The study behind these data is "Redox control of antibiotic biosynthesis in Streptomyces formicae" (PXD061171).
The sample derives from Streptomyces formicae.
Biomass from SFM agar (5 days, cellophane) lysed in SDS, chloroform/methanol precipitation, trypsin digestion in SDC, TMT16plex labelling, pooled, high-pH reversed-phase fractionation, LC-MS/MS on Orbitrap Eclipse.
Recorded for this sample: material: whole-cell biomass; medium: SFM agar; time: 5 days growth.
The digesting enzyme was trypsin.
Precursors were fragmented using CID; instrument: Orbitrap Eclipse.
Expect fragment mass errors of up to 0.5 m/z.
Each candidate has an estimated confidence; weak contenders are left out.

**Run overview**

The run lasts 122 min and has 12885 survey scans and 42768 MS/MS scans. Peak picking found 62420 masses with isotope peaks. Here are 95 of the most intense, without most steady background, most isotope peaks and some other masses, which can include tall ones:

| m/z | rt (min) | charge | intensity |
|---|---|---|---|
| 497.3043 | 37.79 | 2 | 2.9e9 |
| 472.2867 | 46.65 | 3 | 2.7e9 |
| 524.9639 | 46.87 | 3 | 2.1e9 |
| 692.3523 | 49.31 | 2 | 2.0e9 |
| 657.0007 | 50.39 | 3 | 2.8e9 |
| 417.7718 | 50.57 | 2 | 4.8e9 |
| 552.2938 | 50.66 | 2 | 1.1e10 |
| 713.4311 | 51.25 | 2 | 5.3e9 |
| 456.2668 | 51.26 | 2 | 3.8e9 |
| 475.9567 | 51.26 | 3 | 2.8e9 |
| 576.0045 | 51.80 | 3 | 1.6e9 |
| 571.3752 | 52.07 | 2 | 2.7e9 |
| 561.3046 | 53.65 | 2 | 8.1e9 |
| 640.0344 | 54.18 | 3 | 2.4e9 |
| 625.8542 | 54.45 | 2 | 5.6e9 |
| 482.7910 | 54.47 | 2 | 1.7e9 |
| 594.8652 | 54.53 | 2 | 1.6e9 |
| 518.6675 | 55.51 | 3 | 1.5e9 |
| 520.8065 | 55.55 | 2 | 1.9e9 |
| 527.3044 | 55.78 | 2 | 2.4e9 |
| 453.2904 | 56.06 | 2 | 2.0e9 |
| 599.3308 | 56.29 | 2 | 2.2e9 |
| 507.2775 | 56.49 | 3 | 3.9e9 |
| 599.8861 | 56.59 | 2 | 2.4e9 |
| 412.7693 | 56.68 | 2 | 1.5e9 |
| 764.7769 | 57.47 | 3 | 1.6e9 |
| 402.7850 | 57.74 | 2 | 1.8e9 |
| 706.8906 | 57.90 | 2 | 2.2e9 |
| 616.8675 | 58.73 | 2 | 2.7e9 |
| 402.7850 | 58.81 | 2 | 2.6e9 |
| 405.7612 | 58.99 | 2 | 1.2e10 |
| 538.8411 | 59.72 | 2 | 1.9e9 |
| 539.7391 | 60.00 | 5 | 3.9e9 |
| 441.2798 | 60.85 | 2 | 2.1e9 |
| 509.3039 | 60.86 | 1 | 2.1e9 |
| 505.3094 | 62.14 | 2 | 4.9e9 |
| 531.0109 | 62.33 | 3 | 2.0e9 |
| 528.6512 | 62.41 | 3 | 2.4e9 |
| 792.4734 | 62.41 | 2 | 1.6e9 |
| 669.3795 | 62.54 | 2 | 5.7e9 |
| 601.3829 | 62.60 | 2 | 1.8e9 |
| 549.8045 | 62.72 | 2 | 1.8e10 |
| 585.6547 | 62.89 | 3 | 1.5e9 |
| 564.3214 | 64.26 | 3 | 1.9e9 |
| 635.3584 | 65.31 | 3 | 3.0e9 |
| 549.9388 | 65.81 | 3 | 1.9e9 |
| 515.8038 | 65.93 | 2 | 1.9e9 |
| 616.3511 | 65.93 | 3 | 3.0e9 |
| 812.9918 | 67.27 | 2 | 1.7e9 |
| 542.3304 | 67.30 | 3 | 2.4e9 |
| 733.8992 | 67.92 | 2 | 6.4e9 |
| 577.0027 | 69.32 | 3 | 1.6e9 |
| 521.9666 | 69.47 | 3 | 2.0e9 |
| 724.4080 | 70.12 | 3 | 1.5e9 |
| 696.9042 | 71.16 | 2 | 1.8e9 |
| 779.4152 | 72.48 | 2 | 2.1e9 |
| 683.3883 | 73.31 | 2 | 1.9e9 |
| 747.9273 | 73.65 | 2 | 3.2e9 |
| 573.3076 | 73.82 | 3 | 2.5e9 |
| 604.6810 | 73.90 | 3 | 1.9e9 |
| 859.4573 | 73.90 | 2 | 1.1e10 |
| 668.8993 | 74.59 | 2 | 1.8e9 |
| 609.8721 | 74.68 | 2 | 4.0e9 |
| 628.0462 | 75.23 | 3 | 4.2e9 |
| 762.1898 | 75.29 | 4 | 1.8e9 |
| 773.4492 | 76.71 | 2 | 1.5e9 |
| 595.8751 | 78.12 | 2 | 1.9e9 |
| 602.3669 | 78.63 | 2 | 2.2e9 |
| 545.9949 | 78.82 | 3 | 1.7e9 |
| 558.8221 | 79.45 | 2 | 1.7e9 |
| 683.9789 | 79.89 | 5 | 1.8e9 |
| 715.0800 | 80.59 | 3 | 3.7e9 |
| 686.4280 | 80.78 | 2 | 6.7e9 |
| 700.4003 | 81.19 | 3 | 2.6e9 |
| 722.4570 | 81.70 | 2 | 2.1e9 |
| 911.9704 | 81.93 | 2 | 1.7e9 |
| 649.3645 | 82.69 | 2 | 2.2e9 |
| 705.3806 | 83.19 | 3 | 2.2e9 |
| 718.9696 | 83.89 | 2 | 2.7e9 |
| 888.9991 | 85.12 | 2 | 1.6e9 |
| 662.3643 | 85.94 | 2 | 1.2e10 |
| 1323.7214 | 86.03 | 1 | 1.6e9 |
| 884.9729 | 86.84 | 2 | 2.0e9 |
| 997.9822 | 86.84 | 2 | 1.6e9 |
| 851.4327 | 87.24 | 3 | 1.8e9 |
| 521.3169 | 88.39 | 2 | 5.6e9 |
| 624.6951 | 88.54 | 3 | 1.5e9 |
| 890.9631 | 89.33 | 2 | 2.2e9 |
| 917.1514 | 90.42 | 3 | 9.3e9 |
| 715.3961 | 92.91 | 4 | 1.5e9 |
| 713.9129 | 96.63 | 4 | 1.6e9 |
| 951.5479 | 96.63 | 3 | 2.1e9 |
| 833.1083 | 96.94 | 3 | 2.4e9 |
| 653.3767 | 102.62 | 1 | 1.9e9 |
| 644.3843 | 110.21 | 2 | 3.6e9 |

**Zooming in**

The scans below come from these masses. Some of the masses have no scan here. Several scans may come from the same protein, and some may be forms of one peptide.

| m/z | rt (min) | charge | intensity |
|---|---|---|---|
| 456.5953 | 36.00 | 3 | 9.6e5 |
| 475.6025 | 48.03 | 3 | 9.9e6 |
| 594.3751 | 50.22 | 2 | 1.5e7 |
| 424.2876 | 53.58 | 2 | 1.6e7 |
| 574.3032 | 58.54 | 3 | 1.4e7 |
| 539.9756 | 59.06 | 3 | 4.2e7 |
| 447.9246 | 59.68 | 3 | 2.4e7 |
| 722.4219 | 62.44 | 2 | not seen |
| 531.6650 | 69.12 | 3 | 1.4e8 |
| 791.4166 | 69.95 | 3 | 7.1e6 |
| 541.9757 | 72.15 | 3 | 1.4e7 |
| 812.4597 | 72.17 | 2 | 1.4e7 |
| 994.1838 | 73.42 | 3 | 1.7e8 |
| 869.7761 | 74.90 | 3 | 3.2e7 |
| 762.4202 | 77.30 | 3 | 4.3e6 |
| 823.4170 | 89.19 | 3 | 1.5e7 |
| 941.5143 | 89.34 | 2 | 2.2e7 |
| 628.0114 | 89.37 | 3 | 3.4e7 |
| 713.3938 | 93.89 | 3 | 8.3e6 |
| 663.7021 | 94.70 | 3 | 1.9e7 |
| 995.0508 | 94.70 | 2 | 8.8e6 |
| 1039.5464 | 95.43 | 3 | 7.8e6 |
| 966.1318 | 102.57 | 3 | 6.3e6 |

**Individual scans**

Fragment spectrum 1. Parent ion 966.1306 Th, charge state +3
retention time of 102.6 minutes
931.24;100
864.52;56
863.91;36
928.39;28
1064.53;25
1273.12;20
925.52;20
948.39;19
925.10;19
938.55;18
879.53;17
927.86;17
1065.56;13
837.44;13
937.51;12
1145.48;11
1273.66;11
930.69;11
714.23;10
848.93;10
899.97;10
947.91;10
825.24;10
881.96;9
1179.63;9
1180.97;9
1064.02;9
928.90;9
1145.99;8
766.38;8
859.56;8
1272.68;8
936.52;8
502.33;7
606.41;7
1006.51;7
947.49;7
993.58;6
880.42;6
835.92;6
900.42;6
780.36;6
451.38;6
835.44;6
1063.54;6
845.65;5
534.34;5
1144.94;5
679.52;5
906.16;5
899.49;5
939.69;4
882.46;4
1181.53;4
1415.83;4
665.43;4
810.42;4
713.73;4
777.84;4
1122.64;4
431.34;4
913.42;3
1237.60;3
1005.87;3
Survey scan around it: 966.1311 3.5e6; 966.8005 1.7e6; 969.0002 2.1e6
Sequence: not identified

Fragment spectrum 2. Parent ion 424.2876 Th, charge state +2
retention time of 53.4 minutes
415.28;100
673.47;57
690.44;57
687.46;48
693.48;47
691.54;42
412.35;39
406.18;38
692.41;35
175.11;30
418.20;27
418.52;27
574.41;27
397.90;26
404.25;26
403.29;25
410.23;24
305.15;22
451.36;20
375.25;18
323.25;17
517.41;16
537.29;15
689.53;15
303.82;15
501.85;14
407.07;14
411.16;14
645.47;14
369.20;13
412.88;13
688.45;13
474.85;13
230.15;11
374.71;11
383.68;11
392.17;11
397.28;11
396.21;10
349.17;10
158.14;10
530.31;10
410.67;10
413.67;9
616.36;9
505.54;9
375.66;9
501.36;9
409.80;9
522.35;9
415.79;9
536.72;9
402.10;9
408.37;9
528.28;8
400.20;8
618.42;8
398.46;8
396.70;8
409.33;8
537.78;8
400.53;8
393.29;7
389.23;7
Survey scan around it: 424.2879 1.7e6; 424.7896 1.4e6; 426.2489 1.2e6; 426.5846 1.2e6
Sequence: unidentified

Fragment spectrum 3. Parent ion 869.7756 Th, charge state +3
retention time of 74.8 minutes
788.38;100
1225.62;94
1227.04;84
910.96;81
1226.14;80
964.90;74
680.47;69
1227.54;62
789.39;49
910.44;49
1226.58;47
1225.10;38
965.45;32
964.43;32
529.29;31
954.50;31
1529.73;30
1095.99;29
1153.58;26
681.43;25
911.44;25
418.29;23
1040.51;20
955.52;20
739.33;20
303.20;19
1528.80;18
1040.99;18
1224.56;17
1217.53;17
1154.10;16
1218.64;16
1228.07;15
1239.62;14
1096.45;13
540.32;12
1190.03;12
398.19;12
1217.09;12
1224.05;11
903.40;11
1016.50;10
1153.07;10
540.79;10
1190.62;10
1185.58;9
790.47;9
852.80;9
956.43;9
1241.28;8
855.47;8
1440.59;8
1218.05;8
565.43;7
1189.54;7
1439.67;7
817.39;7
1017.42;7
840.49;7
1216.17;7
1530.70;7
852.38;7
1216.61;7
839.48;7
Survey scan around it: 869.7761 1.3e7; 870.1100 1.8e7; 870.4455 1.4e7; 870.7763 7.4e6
Sequence: [TMTpro]-LFDADGRPTSQVLDC[Carbamidomethyl]VPEGAR 99%
Protein: Probable phosphoketolase (KY5_7543c, A0A291QLH4)
Fragment matches:
* 303.20 = y3
* 418.29 = b1
* 529.29 = y5
* 540.32 = b7^2
* 565.43 = b2
* 680.47 = b3
* 681.43 = b3 isotope
* 788.38 = y7
* 789.39 = y7 isotope
* 852.80 = b13^2
* 903.40 = y8
* 910.96 = b14^2
* 964.90 = y18^2
* 1016.50 = y9
* 1017.42 = y9 isotope
* 1040.51 = b16^2
* 1095.99 = y20^2
* 1153.07 = b18^2
* 1217.53 = b20^2
* 1528.80 = y14

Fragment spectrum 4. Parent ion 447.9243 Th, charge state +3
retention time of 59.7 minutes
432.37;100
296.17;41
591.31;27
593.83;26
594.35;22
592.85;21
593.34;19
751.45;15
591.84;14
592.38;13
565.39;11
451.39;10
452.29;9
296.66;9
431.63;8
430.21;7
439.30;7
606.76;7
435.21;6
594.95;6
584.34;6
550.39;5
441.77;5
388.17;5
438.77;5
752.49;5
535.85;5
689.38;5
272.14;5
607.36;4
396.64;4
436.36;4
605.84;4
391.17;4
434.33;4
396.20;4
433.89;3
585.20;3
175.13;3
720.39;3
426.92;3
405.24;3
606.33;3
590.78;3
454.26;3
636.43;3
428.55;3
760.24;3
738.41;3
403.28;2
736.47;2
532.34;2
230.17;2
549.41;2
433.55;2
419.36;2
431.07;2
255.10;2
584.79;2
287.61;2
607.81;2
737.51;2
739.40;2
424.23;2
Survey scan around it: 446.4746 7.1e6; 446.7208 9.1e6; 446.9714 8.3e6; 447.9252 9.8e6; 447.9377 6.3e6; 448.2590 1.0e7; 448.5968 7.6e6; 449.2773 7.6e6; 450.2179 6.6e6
Sequence: [TMTpro]-FLADRYPR 99%
Protein: Methyltransferase domain-containing protein (KY5_6798, A0A291QJY1)
Fragment matches:
* 175.13 = y1
* 272.14 = y2
* 296.17 = y4^2
* 424.23 = a1
* 435.21 = y3
* 535.85 = b6^2
* 565.39 = b2
* 584.34 = b7^2
* 591.31 = y4
* 636.43 = b3
* 751.45 = b4
* 752.49 = b4 isotope

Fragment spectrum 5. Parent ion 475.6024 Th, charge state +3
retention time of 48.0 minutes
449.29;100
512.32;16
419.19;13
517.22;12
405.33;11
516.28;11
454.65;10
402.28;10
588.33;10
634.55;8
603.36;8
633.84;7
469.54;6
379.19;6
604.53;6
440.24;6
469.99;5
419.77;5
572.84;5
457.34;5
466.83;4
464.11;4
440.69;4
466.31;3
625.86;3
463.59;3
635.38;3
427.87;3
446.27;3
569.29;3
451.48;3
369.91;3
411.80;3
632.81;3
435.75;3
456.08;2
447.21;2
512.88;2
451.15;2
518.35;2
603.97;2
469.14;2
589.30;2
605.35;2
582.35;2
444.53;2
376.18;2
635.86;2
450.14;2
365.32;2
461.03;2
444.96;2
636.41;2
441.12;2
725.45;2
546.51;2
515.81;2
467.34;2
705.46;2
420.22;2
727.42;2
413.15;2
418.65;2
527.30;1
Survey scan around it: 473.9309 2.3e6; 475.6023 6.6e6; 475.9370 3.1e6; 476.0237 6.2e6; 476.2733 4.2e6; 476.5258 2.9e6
Sequence: [TMTpro]-LGAGPHAN[Deamidated]GGLR 98%
Protein: Probable phosphoketolase (KY5_7543c, A0A291QLH4)
Fragment matches:
* 402.28 = y4
* 419.19 = b6^2
* 454.65 = b7^2
* 512.32 = b8^2
* 517.22 = y5
* 588.33 = y6
* 589.30 = y6 isotope
* 603.36 = b4

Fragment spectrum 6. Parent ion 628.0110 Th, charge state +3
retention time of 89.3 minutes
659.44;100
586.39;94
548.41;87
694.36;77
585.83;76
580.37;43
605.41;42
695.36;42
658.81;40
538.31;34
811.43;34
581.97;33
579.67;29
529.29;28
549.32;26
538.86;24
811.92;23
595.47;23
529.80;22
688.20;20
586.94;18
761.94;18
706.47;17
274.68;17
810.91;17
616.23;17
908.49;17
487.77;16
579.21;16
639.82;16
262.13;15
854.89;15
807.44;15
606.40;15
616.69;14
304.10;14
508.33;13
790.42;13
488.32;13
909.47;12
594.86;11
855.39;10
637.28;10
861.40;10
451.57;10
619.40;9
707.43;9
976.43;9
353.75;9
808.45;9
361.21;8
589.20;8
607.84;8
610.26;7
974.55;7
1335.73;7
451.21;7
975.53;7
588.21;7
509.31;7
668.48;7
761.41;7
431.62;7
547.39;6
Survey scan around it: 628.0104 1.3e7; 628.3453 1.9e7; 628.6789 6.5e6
Sequence: [TMTpro]-AELQDITLGEFVSR 90%
Protein: Sensor protein CseC (KY5_4500c, A0A291QD57)
Fragment matches:
* 262.13 = y2
* 361.21 = y3
* 508.33 = y4
* 529.29 = b7-H2O^2
* 538.31 = b7^2
* 585.83 = b8-H2O^2
* 594.86 = b8^2
* 619.40 = y5-H2O
* 637.28 = y5
* 688.20 = b10^2
* 694.36 = y6
* 695.36 = y6 isotope
* 761.41 = b11^2
* 790.42 = y7-NH3
* 807.44 = y7
* 808.45 = y7 isotope
* 811.43 = b12^2
* 854.89 = b13^2
* 861.40 = b5
* 908.49 = y8
* 909.47 = y8 isotope
* 974.55 = b6

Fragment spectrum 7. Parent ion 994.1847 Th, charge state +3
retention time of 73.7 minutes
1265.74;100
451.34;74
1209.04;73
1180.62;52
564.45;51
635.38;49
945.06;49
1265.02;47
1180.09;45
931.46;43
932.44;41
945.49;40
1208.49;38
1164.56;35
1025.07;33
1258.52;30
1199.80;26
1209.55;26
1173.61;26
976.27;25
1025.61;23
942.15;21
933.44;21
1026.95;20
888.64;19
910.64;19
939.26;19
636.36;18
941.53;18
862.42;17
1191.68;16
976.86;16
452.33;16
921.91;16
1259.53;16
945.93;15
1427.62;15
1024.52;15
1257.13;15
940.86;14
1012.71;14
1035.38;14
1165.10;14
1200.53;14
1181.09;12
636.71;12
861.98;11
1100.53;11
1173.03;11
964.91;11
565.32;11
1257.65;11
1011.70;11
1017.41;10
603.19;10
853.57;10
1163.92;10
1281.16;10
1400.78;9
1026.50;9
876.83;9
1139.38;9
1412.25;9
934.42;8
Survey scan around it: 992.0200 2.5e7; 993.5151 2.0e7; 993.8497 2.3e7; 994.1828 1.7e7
Sequence: not identified

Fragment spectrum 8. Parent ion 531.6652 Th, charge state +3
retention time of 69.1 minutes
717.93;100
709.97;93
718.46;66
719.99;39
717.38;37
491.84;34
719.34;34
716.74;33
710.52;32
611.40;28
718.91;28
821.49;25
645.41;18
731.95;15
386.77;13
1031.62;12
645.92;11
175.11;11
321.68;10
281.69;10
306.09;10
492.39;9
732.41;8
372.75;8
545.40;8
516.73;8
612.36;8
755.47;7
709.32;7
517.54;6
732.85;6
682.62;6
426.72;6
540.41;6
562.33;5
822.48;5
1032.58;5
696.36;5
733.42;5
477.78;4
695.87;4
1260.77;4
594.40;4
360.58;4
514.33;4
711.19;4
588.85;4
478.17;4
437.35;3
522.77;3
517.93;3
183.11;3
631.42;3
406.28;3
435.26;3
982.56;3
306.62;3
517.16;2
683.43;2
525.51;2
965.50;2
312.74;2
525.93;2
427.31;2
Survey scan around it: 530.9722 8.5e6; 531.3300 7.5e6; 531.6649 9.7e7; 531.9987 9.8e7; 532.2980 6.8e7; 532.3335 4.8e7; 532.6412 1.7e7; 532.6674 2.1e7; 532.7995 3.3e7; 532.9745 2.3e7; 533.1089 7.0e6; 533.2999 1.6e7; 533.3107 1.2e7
Sequence: [TMTpro]-TRPLPLPPLER 99%
Protein: Probable phosphoketolase (KY5_7543c, A0A291QLH4)
Fragment matches:
* 175.11 = y1
* 281.69 = b2^2
* 306.09 = y5^2
* 386.77 = b4^2
* 406.28 = b1
* 435.26 = b5^2
* 491.84 = b6^2
* 514.33 = y4
* 540.41 = b7^2
* 545.40 = b2-NH3
* 562.33 = b2
* 588.85 = b8^2
* 611.40 = y5
* 612.36 = y5 isotope
* 631.42 = a3
* 645.41 = b9^2
* 709.97 = b10^2
* 755.47 = b4-NH3
* 821.49 = y7
* 822.48 = y7 isotope
* 982.56 = b6
* 1031.62 = y9
* 1032.58 = y9 isotope

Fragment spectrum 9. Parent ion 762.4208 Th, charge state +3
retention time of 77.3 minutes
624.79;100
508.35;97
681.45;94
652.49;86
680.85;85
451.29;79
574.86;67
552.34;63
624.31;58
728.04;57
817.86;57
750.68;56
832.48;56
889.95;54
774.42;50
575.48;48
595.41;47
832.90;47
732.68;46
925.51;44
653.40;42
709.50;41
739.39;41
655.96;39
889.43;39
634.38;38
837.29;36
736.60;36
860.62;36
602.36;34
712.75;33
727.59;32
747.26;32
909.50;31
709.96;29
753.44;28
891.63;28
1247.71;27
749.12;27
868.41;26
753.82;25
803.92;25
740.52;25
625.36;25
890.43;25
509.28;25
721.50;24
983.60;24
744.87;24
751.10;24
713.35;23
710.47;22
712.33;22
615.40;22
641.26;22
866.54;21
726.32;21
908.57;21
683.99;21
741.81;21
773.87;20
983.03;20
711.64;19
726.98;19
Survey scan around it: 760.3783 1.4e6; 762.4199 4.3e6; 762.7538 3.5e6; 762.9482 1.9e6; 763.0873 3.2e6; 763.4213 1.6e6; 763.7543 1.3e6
Sequence: [TMTpro]-SVDAGETLAVLGESGSGK[TMTpro] 99%
Protein: Oligopeptide transport system permease protein OppB (KY5_5214, A0A291QF49)
Fragment matches:
* 451.29 = y1
* 508.35 = y2
* 509.28 = y2 isotope
* 574.86 = b9^2
* 595.41 = y3
* 615.40 = b10-H2O^2
* 624.79 = b10^2
* 652.49 = y4
* 653.40 = y4 isotope
* 680.85 = b11^2
* 709.50 = b12^2
* 712.33 = y12^2
* 721.50 = y5-H2O
* 739.39 = y5
* 740.52 = y5 isotope
* 773.87 = b13^2
* 817.86 = b14^2
* 868.41 = y6
* 889.95 = b16^2
* 925.51 = y7
* 1247.71 = b10

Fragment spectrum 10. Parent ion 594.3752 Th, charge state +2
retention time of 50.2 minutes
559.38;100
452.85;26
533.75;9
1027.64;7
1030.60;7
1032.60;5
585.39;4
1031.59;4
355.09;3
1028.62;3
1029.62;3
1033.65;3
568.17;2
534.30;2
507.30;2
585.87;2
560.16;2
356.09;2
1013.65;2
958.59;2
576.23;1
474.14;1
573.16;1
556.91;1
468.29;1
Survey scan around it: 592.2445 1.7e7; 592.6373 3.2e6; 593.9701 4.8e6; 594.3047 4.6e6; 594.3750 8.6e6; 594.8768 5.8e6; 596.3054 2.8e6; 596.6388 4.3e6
Sequence: no peptide assigned

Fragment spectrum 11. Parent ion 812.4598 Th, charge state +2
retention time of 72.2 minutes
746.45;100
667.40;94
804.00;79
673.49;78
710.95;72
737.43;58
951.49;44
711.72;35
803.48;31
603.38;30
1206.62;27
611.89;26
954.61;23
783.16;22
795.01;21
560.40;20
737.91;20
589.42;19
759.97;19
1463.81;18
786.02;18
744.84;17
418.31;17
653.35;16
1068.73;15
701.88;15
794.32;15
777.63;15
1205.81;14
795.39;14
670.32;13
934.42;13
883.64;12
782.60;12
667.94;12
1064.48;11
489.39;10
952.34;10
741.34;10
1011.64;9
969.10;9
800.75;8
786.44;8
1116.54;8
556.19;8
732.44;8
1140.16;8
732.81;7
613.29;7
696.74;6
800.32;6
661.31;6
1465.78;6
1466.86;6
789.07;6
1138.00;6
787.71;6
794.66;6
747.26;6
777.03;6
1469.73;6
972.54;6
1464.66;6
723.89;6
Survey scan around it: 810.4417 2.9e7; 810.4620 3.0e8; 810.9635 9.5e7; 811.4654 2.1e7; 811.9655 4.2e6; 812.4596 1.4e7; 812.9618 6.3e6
Sequence: [TMTpro]-IAALPLAGGHQSAN 99%
Protein: Putative epimerase (KY5_4533, A0A291QCW8)
Fragment matches:
* 418.31 = b1
* 489.39 = b2
* 556.19 = y5
* 560.40 = b3
* 603.38 = b10^2
* 613.29 = y6
* 653.35 = y7-NH3
* 667.40 = b11^2
* 670.32 = y7
* 673.49 = b4
* 710.95 = b12^2
* 741.34 = y8
* 746.45 = b13^2
* 803.48 = precursor-H2O^2
* 883.64 = b6
* 934.42 = y10-NH3
* 951.49 = y10
* 952.34 = y10 isotope
* 954.61 = b7
* 1011.64 = b8
* 1064.48 = y11
* 1068.73 = b9
* 1205.81 = b10
* 1206.62 = y13

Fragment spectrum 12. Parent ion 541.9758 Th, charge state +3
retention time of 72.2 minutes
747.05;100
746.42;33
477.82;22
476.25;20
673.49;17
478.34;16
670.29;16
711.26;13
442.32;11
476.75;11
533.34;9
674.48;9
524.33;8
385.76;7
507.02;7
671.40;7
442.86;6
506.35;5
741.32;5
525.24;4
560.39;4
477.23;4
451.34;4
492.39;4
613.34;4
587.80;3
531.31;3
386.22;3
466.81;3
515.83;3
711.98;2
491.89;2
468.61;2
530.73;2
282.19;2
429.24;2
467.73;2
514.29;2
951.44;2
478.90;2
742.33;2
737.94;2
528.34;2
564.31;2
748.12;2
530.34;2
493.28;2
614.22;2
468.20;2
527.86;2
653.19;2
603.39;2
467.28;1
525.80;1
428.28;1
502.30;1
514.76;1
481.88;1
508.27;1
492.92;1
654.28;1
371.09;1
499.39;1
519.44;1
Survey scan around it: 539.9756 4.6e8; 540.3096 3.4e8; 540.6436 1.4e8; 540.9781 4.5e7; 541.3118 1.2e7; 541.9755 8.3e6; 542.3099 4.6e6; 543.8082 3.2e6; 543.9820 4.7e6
Same neutral mass as scan 11, at another charge and at about the same time. Recurring here: scan 11's b3, b4, b12^2, b13^2, y6, y7 and y8.
Sequence: [TMTpro]-IAALPLAGGHQSAN 99%
Protein: Putative epimerase (KY5_4533, A0A291QCW8)
Fragment matches:
* 442.32 = b6^2
* 476.25 = y10^2
* 477.82 = b7^2
* 506.35 = b8^2
* 560.39 = b3
* 613.34 = y6
* 614.22 = y6 isotope
* 670.29 = y7
* 671.40 = y7 isotope
* 673.49 = b4
* 674.48 = b4 isotope
* 711.26 = b12^2
* 741.32 = y8
* 742.33 = y8 isotope
* 746.42 = b13^2

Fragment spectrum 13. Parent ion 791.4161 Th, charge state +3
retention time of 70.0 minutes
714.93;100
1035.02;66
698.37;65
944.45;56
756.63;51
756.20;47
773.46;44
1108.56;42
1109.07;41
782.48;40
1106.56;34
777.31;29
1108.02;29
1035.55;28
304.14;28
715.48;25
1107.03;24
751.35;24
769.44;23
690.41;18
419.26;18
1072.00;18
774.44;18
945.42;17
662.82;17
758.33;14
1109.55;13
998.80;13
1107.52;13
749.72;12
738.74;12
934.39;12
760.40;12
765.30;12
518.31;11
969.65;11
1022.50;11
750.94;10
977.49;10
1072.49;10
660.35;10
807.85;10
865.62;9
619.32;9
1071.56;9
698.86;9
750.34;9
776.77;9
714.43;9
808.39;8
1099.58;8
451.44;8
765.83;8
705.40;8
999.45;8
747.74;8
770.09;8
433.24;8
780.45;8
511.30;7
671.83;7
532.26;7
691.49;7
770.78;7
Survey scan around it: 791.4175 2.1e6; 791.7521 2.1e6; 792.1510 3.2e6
Sequence: [TMTpro]-AGK[TMTpro]PTSYDWPELDER 99%
Protein: 3-methylmercaptopropionyl-CoA ligase (DmdB) (KY5_3951c, A0A291QB85)
Fragment matches:
* 304.14 = y2
* 419.26 = y3
* 433.24 = b2
* 532.26 = y4
* 714.93 = b8^2
* 758.33 = y6
* 807.85 = b9^2
* 865.62 = b3
* 944.45 = y7
* 945.42 = y7 isotope
* 977.49 = b12^2
* 999.45 = y14^2
* 1035.02 = b13^2
* 1099.58 = b14^2

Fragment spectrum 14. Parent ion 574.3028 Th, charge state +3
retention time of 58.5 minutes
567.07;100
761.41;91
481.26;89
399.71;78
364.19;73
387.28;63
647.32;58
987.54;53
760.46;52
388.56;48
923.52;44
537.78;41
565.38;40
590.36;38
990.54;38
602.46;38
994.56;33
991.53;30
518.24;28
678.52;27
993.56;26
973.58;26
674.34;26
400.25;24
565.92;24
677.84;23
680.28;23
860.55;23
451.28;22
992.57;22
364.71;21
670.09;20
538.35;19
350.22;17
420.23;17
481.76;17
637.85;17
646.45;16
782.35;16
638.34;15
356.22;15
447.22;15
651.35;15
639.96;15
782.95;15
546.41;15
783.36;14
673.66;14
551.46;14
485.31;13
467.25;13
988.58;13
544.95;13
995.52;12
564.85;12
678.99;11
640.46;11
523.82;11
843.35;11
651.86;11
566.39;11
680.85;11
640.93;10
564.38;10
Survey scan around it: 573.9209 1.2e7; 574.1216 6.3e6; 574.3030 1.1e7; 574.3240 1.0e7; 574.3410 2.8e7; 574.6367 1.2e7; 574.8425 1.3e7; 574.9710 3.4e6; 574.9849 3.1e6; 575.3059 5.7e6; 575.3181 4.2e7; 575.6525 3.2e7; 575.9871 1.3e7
Sequence: [TMTpro]-DGLHAYLEASNAR 99%
Protein: Acetyltransferase (KY5_5381, A0A291QFA8)
Fragment matches:
* 364.19 = b4^2
* 399.71 = b5^2
* 420.23 = b1
* 447.22 = y4
* 481.26 = b6^2
* 518.24 = y5
* 537.78 = b7^2
* 590.36 = b3
* 602.46 = b8^2
* 637.85 = b9^2
* 647.32 = y6
* 651.35 = y12^2
* 760.46 = y7
* 923.52 = y8
* 994.56 = y9
* 995.52 = y9 isotope

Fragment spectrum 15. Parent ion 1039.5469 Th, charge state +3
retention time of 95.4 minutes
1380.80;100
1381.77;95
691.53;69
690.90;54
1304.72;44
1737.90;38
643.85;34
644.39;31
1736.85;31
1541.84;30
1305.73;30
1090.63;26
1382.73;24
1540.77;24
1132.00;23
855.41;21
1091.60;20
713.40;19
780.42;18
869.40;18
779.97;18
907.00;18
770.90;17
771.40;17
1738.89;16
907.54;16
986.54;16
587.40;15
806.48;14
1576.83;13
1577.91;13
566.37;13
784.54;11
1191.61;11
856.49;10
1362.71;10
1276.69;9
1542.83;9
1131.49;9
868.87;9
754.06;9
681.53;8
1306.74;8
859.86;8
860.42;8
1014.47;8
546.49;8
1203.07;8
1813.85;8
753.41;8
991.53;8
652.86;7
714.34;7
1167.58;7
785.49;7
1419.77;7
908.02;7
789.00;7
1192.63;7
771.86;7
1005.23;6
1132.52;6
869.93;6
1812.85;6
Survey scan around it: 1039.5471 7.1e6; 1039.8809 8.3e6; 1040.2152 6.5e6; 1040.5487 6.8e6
Sequence: [TMTpro]-DVSSLGQVTIGGSAC[Carbamidomethyl]PPSLMAAFDK[TMTpro] 99%
Protein: 3-methylmercaptopropionyl-CoA ligase (DmdB) (KY5_3951c, A0A291QB85)
Fragment matches:
* 566.37 = y2
* 652.86 = b10^2
* 681.53 = b11^2
* 690.90 = y10^2
* 713.40 = y3
* 714.34 = y3 isotope
* 753.41 = b13^2
* 770.90 = y11^2
* 779.97 = b14-H2O^2
* 784.54 = y4
* 785.49 = y4 isotope
* 789.00 = b14^2
* 806.48 = b5
* 855.41 = y5
* 856.49 = y5 isotope
* 859.86 = b15-H2O^2
* 868.87 = b15^2
* 907.00 = y15^2
* 986.54 = y6
* 991.53 = b7
* 1005.23 = y17-H2O^2
* 1014.47 = y17^2
* 1090.63 = b8
* 1091.60 = b8 isotope
* 1132.00 = b20^2
* 1167.58 = b21^2
* 1191.61 = b9
* 1192.63 = b9 isotope
* 1304.72 = b10
* 1305.73 = b10 isotope
* 1362.71 = y10-H2O
* 1380.80 = y10
* 1381.77 = y10 isotope
* 1540.77 = y11
* 1576.83 = b14
* 1577.91 = b14 isotope
* 1736.85 = b15
* 1812.85 = y15
* 1813.85 = y15 isotope

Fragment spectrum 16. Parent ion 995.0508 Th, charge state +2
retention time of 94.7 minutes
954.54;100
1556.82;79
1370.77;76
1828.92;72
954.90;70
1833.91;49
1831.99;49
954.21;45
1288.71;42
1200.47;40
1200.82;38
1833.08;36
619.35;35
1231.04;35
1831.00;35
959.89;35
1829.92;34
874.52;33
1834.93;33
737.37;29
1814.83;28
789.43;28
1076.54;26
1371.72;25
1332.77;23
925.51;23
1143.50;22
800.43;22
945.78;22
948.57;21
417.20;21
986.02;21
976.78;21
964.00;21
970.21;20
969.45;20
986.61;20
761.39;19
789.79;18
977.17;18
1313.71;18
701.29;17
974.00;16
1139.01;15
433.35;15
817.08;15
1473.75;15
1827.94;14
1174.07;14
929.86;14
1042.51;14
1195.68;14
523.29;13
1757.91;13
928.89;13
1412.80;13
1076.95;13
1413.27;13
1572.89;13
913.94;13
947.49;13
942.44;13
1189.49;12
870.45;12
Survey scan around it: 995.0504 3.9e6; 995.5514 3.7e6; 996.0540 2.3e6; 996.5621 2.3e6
Sequence: [TMTpro]-QGEGLGTELVNAVLER 99%
Protein: Acetyltransferase (KY5_5381, A0A291QFA8)
Fragment matches:
* 417.20 = y3
* 433.35 = b1
* 619.35 = b3
* 701.29 = y6
* 761.39 = a5
* 789.43 = b5
* 800.43 = y7
* 947.49 = b7
* 986.02 = precursor-H2O^2
* 1042.51 = y9
* 1076.54 = b8
* 1143.50 = y10
* 1189.49 = b9
* 1200.47 = y11
* 1288.71 = b10
* 1313.71 = y12
* 1370.77 = y13
* 1371.72 = y13 isotope
* 1473.75 = b12
* 1556.82 = y15
* 1572.89 = b13
* 1814.83 = b15

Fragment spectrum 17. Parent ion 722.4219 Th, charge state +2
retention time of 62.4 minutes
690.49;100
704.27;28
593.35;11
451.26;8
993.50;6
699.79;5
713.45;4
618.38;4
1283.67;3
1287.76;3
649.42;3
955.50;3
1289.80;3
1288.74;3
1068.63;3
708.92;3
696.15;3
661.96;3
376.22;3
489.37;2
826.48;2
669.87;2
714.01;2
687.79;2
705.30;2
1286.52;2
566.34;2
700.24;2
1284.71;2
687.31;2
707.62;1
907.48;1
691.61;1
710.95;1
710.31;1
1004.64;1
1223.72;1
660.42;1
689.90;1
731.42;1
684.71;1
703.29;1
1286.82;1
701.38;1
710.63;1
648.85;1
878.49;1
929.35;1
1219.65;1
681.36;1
Sequence: [TMTpro]-AIELM[Oxidation]DK[TMTpro] 90%
Protein: Oligopeptide transport system permease protein OppB (KY5_5214, A0A291QF49)
Fragment matches:
* 376.22 = b1
* 451.26 = y1
* 489.37 = b2
* 566.34 = y2
* 618.38 = b3
* 731.42 = b4
* 826.48 = y4
* 878.49 = b5
* 955.50 = y5
* 993.50 = b6
* 1068.63 = y6

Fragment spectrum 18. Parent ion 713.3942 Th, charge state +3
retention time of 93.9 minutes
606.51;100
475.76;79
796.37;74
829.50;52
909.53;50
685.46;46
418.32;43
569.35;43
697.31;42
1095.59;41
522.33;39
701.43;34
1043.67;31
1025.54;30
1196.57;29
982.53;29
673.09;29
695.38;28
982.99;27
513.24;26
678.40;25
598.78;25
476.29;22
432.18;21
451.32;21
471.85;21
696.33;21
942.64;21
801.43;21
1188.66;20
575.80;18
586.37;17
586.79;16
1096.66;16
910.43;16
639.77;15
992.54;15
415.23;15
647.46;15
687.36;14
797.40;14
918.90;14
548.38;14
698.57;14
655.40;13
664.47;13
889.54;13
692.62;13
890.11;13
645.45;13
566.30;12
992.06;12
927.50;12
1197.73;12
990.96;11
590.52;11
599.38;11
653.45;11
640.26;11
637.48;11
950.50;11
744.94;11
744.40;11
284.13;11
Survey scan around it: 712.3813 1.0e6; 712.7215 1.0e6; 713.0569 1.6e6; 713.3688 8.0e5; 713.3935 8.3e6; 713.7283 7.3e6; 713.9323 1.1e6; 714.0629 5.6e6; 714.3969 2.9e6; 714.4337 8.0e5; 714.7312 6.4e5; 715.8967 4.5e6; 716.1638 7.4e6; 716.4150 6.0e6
Sequence: [TMTpro]-LPADQLTWIVQHAADR 99%
Protein: 3-methylmercaptopropionyl-CoA ligase (DmdB) (KY5_3951c, A0A291QB85)
Fragment matches:
* 415.23 = y4-NH3 or b5^2
* 418.32 = b1
* 432.18 = y4
* 522.33 = b7^2
* 548.38 = y9^2
* 569.35 = y5
* 586.37 = b3
* 598.78 = y10^2
* 606.51 = b8-H2O^2
* 655.40 = y11^2
* 697.31 = y6
* 701.43 = b4
* 796.37 = y7
* 797.40 = y7 isotope
* 829.50 = b5
* 889.54 = b13^2
* 909.53 = y8
* 910.43 = y8 isotope
* 942.64 = b6
* 982.53 = b15^2
* 1043.67 = b7
* 1095.59 = y9
* 1096.66 = y9 isotope
* 1196.57 = y10
* 1197.73 = y10 isotope

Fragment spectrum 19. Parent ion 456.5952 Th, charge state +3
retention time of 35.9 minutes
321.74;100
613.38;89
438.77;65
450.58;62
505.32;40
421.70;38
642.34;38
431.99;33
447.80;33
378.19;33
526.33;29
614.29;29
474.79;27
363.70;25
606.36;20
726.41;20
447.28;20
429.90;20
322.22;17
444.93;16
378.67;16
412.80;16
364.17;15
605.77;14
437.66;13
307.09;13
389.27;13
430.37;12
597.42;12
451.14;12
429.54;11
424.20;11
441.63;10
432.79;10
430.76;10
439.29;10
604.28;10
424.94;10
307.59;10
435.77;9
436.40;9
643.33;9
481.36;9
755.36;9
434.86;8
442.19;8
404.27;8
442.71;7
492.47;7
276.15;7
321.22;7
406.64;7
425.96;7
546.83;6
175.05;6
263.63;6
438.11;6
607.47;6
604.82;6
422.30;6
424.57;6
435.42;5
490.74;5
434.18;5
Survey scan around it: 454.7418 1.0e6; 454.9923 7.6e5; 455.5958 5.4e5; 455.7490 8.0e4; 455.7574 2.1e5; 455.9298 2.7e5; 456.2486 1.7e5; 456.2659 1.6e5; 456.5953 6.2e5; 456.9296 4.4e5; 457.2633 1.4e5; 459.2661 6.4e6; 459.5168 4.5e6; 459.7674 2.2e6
Sequence: [TMTpro]-AEHISHITR 99%
Protein: Putative ABC transporter integral membrane protein (KY5_3311c, A0A291Q9F4)
Fragment matches:
* 175.05 = y1
* 263.63 = y4^2
* 276.15 = y2
* 321.74 = b3^2
* 363.70 = y6^2
* 378.19 = b4^2
* 389.27 = y3
* 412.80 = b5-H2O^2
* 421.70 = b5^2
* 431.99 = y7^2
* 450.58 = precursor-H2O^3
* 481.36 = b6-H2O^2
* 505.32 = b2
* 526.33 = y4
* 546.83 = b7^2
* 597.42 = b8^2
* 613.38 = y5
* 614.29 = y5 isotope
* 642.34 = b3
* 643.33 = b3 isotope
* 726.41 = y6
* 755.36 = b4

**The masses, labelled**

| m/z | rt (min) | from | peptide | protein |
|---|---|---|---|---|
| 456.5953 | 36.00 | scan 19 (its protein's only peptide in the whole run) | [TMTpro]-AEHISHITR | Putative ABC transporter integral membrane protein (A0A291Q9F4) (rests on one peptide) |
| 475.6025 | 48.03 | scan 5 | [TMTpro]-LGAGPHAN[Deamidated]GGLR | Probable phosphoketolase (A0A291QLH4) |
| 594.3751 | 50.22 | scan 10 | unassigned | - |
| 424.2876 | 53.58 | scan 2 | unassigned | - |
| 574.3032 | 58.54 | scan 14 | [TMTpro]-DGLHAYLEASNAR | Acetyltransferase (A0A291QFA8) |
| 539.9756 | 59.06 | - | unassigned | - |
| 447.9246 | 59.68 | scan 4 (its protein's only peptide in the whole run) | [TMTpro]-FLADRYPR | Methyltransferase domain-containing protein (A0A291QJY1) (rests on one peptide) |
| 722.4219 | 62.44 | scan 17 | [TMTpro]-AIELM[Oxidation]DK[TMTpro] | Oligopeptide transport system permease protein OppB (A0A291QF49) |
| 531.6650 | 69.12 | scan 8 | [TMTpro]-TRPLPLPPLER | Probable phosphoketolase (A0A291QLH4) |
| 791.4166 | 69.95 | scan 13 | [TMTpro]-AGK[TMTpro]PTSYDWPELDER | 3-methylmercaptopropionyl-CoA ligase (DmdB) (A0A291QB85) |
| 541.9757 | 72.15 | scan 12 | [TMTpro]-IAALPLAGGHQSAN | Putative epimerase (A0A291QCW8) |
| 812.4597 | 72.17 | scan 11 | [TMTpro]-IAALPLAGGHQSAN | Putative epimerase (A0A291QCW8) |
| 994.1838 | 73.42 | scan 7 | unassigned | - |
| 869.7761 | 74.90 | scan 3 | [TMTpro]-LFDADGRPTSQVLDC[Carbamidomethyl]VPEGAR | Probable phosphoketolase (A0A291QLH4) |
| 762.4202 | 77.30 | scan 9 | [TMTpro]-SVDAGETLAVLGESGSGK[TMTpro] | Oligopeptide transport system permease protein OppB (A0A291QF49) |
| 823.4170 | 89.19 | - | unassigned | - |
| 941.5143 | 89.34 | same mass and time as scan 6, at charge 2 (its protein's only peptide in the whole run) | [TMTpro]-AELQDITLGEFVSR | Sensor protein CseC (A0A291QD57) (rests on one peptide) |
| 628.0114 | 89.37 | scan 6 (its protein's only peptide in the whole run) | [TMTpro]-AELQDITLGEFVSR | Sensor protein CseC (A0A291QD57) (rests on one peptide) |
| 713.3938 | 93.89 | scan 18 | [TMTpro]-LPADQLTWIVQHAADR | 3-methylmercaptopropionyl-CoA ligase (DmdB) (A0A291QB85) |
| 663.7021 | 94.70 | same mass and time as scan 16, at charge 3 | [TMTpro]-QGEGLGTELVNAVLER | Acetyltransferase (A0A291QFA8) |
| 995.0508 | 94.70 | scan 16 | [TMTpro]-QGEGLGTELVNAVLER | Acetyltransferase (A0A291QFA8) |
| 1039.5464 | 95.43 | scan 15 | [TMTpro]-DVSSLGQVTIGGSAC[Carbamidomethyl]PPSLMAAFDK[TMTpro] | 3-methylmercaptopropionyl-CoA ligase (DmdB) (A0A291QB85) |
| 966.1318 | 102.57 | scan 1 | unassigned | - |

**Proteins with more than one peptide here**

- Scans 3, 5 and 8: 3 peptides of Probable phosphoketolase (KY5_7543c, A0A291QLH4). These scans cover residues 331-351 and 353-375 of its 784 residues.
- Scans 9 and 17: 2 peptides of Oligopeptide transport system permease protein OppB (KY5_5214, A0A291QF49). These scans cover residues 50-67 and 153-159 of its 353 residues.
- Scans 13, 15 and 18: 3 peptides of 3-methylmercaptopropionyl-CoA ligase (DmdB) (KY5_3951c, A0A291QB85). These scans cover residues 99-114, 165-179 and 294-318 of its 549 residues.
- Scans 14 and 16: 2 peptides of Acetyltransferase (KY5_5381, A0A291QFA8). These scans cover residues 132-147 and 151-163 of its 204 residues.